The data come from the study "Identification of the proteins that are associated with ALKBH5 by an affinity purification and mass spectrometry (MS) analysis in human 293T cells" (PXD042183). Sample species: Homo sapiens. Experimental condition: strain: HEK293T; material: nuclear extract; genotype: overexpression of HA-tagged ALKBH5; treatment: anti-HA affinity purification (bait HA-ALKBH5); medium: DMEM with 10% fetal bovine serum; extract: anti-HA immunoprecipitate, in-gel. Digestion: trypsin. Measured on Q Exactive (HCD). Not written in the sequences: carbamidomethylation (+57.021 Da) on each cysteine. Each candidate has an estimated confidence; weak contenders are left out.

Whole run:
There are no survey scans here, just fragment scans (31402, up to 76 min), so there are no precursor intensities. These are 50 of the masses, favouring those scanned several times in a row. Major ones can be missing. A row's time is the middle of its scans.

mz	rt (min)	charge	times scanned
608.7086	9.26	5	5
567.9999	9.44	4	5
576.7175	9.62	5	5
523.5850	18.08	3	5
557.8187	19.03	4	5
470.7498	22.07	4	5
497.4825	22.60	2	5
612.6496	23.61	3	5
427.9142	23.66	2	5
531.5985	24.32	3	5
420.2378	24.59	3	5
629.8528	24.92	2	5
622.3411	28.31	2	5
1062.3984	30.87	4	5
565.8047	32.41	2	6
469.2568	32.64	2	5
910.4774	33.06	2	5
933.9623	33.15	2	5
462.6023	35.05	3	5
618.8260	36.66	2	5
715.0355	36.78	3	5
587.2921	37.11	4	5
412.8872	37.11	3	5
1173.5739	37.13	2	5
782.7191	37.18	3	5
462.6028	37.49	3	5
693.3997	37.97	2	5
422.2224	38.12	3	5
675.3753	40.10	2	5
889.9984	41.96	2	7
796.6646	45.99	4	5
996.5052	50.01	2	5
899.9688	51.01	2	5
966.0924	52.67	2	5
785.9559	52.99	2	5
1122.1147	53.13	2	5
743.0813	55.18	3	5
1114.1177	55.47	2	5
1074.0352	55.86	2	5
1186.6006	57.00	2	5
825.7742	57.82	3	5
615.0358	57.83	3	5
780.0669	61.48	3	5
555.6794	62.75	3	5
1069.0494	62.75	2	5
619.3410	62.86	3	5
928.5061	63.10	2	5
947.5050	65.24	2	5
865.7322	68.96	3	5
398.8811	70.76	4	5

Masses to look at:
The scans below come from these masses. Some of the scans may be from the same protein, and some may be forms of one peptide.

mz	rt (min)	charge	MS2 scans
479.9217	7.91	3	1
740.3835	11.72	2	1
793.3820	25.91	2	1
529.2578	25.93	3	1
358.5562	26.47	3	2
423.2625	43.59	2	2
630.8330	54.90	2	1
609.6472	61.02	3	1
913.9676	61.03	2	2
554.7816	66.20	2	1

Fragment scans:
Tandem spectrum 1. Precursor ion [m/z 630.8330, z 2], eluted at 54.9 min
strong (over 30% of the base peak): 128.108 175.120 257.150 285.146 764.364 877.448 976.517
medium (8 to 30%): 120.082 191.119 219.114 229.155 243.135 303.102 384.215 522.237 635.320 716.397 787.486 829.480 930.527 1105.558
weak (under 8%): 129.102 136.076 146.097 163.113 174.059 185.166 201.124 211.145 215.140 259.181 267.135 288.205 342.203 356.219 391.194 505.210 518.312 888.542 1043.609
Fragment matches:
a1	128.108
y1	175.120
internal IE-CO	215.140
internal IE	243.135
a2	257.150
b2-H2O	267.135
b2	285.146
internal EVI	342.203
a3	356.219
b3	384.215
y3	391.194
y4-NH3	505.210
y4	522.237
y5	635.320
y6	764.364
y7	877.448
y8	976.517
y9	1105.558
Match: [Acetyl]-IEVIEIMTDR, 85%
Protein: Heterogeneous nuclear ribonucleoprotein A1 (HNRNPA1, P09651) (or a close relative)

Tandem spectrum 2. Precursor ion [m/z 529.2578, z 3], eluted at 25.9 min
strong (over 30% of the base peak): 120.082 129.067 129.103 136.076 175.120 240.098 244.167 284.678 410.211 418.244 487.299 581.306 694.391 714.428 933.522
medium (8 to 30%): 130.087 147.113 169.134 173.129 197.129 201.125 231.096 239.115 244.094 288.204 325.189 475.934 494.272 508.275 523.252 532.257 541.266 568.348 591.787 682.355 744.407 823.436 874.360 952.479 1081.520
Fragment matches:
imm F	120.082
imm Y	136.076
y1	175.120
b2-H2O	239.115
b2-NH3	240.098
y3	418.244
p-H2O+++	523.252
y8-H2O++	532.257
y8++	541.266
y4	581.306
y9++	591.787
y5	694.391
y6	823.436
b7-H2O	874.360
y7	952.479
y8	1081.520
Match: QQFTEEEIYKDR, 99%
Protein: RNA polymerase II-associated factor 1 homolog (PAF1, Q8N7H5)

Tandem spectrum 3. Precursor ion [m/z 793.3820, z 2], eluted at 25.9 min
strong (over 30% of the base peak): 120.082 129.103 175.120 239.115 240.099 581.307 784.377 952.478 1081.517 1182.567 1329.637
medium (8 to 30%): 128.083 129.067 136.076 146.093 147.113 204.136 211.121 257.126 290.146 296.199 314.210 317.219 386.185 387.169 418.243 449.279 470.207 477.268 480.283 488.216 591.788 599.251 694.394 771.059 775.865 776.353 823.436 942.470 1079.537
Same neutral mass as scan 2, at another charge and at about the same time. The peaks in common include that scan's y1, y3, y4, y5, y6, y7, y8 and y9++.
Fragment matches:
imm F	120.082
imm Y	136.076
y1	175.120
b2-H2O	239.115
b2-NH3	240.099
b2	257.126
y2	290.146
b3-H2O	386.185
b3-NH3	387.169
y3	418.243
b4-NH3	488.216
y4	581.307
y9++	591.788
y5	694.394
p-H2O++	784.377
y6	823.436
y7	952.478
y8	1081.517
y9	1182.567
y10	1329.637
Match: QQFTEEEIYKDR, 99%
Protein: RNA polymerase II-associated factor 1 homolog (PAF1, Q8N7H5)

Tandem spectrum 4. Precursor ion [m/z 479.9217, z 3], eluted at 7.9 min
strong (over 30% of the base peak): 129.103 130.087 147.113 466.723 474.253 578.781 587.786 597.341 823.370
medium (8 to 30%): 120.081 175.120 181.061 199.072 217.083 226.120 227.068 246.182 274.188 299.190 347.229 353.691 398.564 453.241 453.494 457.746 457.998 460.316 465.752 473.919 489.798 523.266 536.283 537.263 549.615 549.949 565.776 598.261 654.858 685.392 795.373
Fragment matches:
y1-H2O	129.103
y1-NH3	130.087
y1	147.113
a2	217.083
internal PGA	226.120
b2-H2O	227.068
y2	246.182
y5++	299.190
y3	347.229
y11+++	398.564
y4	460.316
p-H2O+++	473.919
p-H2O+++ M+1	474.253
y9++	489.798
b10-H2O++	537.263
b11-H2O++	587.786
y11++	597.341
b5-H2O	598.261
y12++	654.858
b8-H2O	823.370
Match: EDSQRPGAHLTVK, 99%
Protein: Heterogeneous nuclear ribonucleoprotein A1 (HNRNPA1, P09651) (or a close relative)

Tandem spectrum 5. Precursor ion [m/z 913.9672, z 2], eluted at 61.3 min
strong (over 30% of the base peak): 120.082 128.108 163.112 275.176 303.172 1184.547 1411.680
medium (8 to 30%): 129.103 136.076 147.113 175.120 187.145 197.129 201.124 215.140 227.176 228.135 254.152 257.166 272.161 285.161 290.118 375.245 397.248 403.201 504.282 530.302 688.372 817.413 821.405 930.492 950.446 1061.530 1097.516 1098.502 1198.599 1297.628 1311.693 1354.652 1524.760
Fragment matches:
imm F	120.082
a1	128.108
y1	175.120
internal LS	201.124
internal IGG	228.135
a2	275.176
b2-H2O	285.161
b2	303.172
y4	504.282
b5	530.302
y7	821.405
y8	950.446
y9	1097.516
y10	1184.547
y11	1297.628
y12	1354.652
y13	1411.680
y14	1524.760
Match: [Acetyl]-LFIGGLSFETTDESLR, 80%
Protein: Heterogeneous nuclear ribonucleoprotein A1 (HNRNPA1, P09651) (or a close relative), if the peptide is right

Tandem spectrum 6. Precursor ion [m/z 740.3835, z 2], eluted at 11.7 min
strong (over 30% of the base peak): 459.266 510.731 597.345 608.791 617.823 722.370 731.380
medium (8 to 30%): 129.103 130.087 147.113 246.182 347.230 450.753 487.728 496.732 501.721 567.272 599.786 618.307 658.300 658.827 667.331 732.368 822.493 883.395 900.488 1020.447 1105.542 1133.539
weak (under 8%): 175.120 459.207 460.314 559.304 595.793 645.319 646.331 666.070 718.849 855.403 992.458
Relative to scan 4, this peptide measures about 42.01 Da heavier. The peaks in common include that scan's y1, y2, y3, y4 and y11++.
Fragment matches:
y1-H2O	129.103
y1-NH3	130.087
y1	147.113
y2	246.182
y3	347.230
y4	460.314
b9-H2O++	501.721
b9++	510.731
b10++	567.272
y11++	597.345
b11-H2O++	608.791
b12++	667.331
p-H2O++	731.380
y8	822.493
a8	855.403
b8	883.395
a9	992.458
b9	1020.447
a10	1105.542
b10	1133.539
Match: [Acetyl]-EDSQRPGAHLTVK, 85%
Protein: Heterogeneous nuclear ribonucleoprotein A1 (HNRNPA1, P09651) (or a close relative)

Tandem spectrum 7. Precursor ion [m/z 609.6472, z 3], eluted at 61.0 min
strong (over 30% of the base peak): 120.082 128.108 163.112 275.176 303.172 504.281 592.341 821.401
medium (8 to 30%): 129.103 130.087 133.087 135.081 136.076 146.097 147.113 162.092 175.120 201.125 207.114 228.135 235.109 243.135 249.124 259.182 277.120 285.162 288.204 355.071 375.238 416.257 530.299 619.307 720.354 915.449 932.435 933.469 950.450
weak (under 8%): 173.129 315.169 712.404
Fragment matches:
imm F	120.082
a1	128.108
internal LS-CO	173.129
y1	175.120
internal LS	201.125
internal SF-CO	207.114
internal IGG	228.135
internal SF	235.109
internal FE-CO	249.124
a2	275.176
internal FE	277.120
b2-H2O	285.162
y2	288.204
b2	303.172
internal GGLS	315.169
y3	375.238
b3	416.257
y4	504.281
b5	530.299
y5	619.307
b7-H2O	712.404
y6	720.354
y7	821.401
y8-H2O	932.435
y8	950.450
Match: [Acetyl]-LFIGGLSFETTDESLR, 85%
Protein: Heterogeneous nuclear ribonucleoprotein A1 (HNRNPA1, P09651) (or a close relative)

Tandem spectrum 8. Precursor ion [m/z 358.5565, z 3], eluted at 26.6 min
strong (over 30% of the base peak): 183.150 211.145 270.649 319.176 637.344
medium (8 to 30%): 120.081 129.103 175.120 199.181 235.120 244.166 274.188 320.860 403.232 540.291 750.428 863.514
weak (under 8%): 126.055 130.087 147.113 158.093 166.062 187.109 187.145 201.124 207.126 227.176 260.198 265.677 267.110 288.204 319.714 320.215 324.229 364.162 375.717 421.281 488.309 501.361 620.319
Fragment matches:
y1-NH3	158.093
y1	175.120
a2	183.150
internal LL-CO	199.181
internal PH-CO	207.126
b2	211.145
internal LL	227.176
internal PH	235.120
internal HE	267.110
y4++	270.649
y2	274.188
y5++	319.176
y8+++	320.860
b3	324.229
internal PHE	364.162
y6++	375.717
y3	403.232
internal PLLP	421.281
y4	540.291
y5-NH3	620.319
y5	637.344
y6	750.428
y7	863.514
Match: LPLLPHEVR, 99%
Protein: ATPase GET3 (GET3, O43681)

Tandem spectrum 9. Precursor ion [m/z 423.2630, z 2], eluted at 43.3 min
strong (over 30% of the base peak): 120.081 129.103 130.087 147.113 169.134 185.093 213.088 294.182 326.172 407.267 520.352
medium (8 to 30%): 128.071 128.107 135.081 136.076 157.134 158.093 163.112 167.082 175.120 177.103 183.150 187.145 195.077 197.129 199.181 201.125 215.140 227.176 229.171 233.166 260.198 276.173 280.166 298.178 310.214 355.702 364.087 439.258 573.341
Fragment matches:
imm F	120.081
a1	128.071
y1-H2O	129.103
y1-NH3	130.087
y1	147.113
a2	185.093
b2-H2O	195.077
internal II-CO	199.181
b2	213.088
internal II	227.176
y2-H2O	276.173
y2	294.182
a3	298.178
b3	326.172
y3	407.267
b4	439.258
y4	520.352
Match: [Delta:H(2)C(2)]-EGIILFK, 90%
Protein: Lupus La protein (SSB, P05455)

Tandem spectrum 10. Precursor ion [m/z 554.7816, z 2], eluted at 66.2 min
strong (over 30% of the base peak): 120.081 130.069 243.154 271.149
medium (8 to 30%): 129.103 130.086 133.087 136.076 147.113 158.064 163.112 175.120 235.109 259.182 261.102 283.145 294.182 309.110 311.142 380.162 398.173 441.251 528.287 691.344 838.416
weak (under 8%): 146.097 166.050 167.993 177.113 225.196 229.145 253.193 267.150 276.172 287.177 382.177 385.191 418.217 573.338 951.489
Fragment matches:
imm F	120.081
y1-H2O	129.103
a1	130.069
y1-NH3	130.086
imm Y	136.076
y1	147.113
b1	158.064
internal SF	235.109
a2	243.154
b2	271.149
y2-H2O	276.172
internal FY-CO	283.145
y2	294.182
internal FY	311.142
internal FYS-H2O	380.162
internal SFF	382.177
internal FYS	398.173
b3	418.217
y3	441.251
y4	528.287
y5	691.344
y6	838.416
Match: [Delta:H(2)C(2)]-MLFYSFFK, 90%
Protein: U6 snRNA-associated Sm-like protein LSm2 (LSM2, Q9Y333)

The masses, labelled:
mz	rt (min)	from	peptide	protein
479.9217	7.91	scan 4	EDSQRPGAHLTVK	HNRNPA1 (or a close relative)
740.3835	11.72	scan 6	[Acetyl]-EDSQRPGAHLTVK	HNRNPA1 (or a close relative)
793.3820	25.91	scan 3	QQFTEEEIYKDR	PAF1
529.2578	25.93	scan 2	QQFTEEEIYKDR	PAF1
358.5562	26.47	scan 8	LPLLPHEVR	GET3
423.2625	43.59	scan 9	[Delta:H(2)C(2)]-EGIILFK	SSB
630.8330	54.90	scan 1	[Acetyl]-IEVIEIMTDR	HNRNPA1 (or a close relative)
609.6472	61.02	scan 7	[Acetyl]-LFIGGLSFETTDESLR	HNRNPA1 (or a close relative)
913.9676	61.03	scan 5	[Acetyl]-LFIGGLSFETTDESLR (uncertain)	HNRNPA1 (or a close relative), if the peptide is right
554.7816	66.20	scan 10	[Delta:H(2)C(2)]-MLFYSFFK	LSM2

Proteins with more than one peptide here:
- Scans 1, 4, 6 and 7: 3 peptides of Heterogeneous nuclear ribonucleoprotein A1 (HNRNPA1, P09651). These scans cover residues 16-31, 93-105 and 131-140 of its 372 residues. Each could also come from a close relative. Scan 5 may belong here too.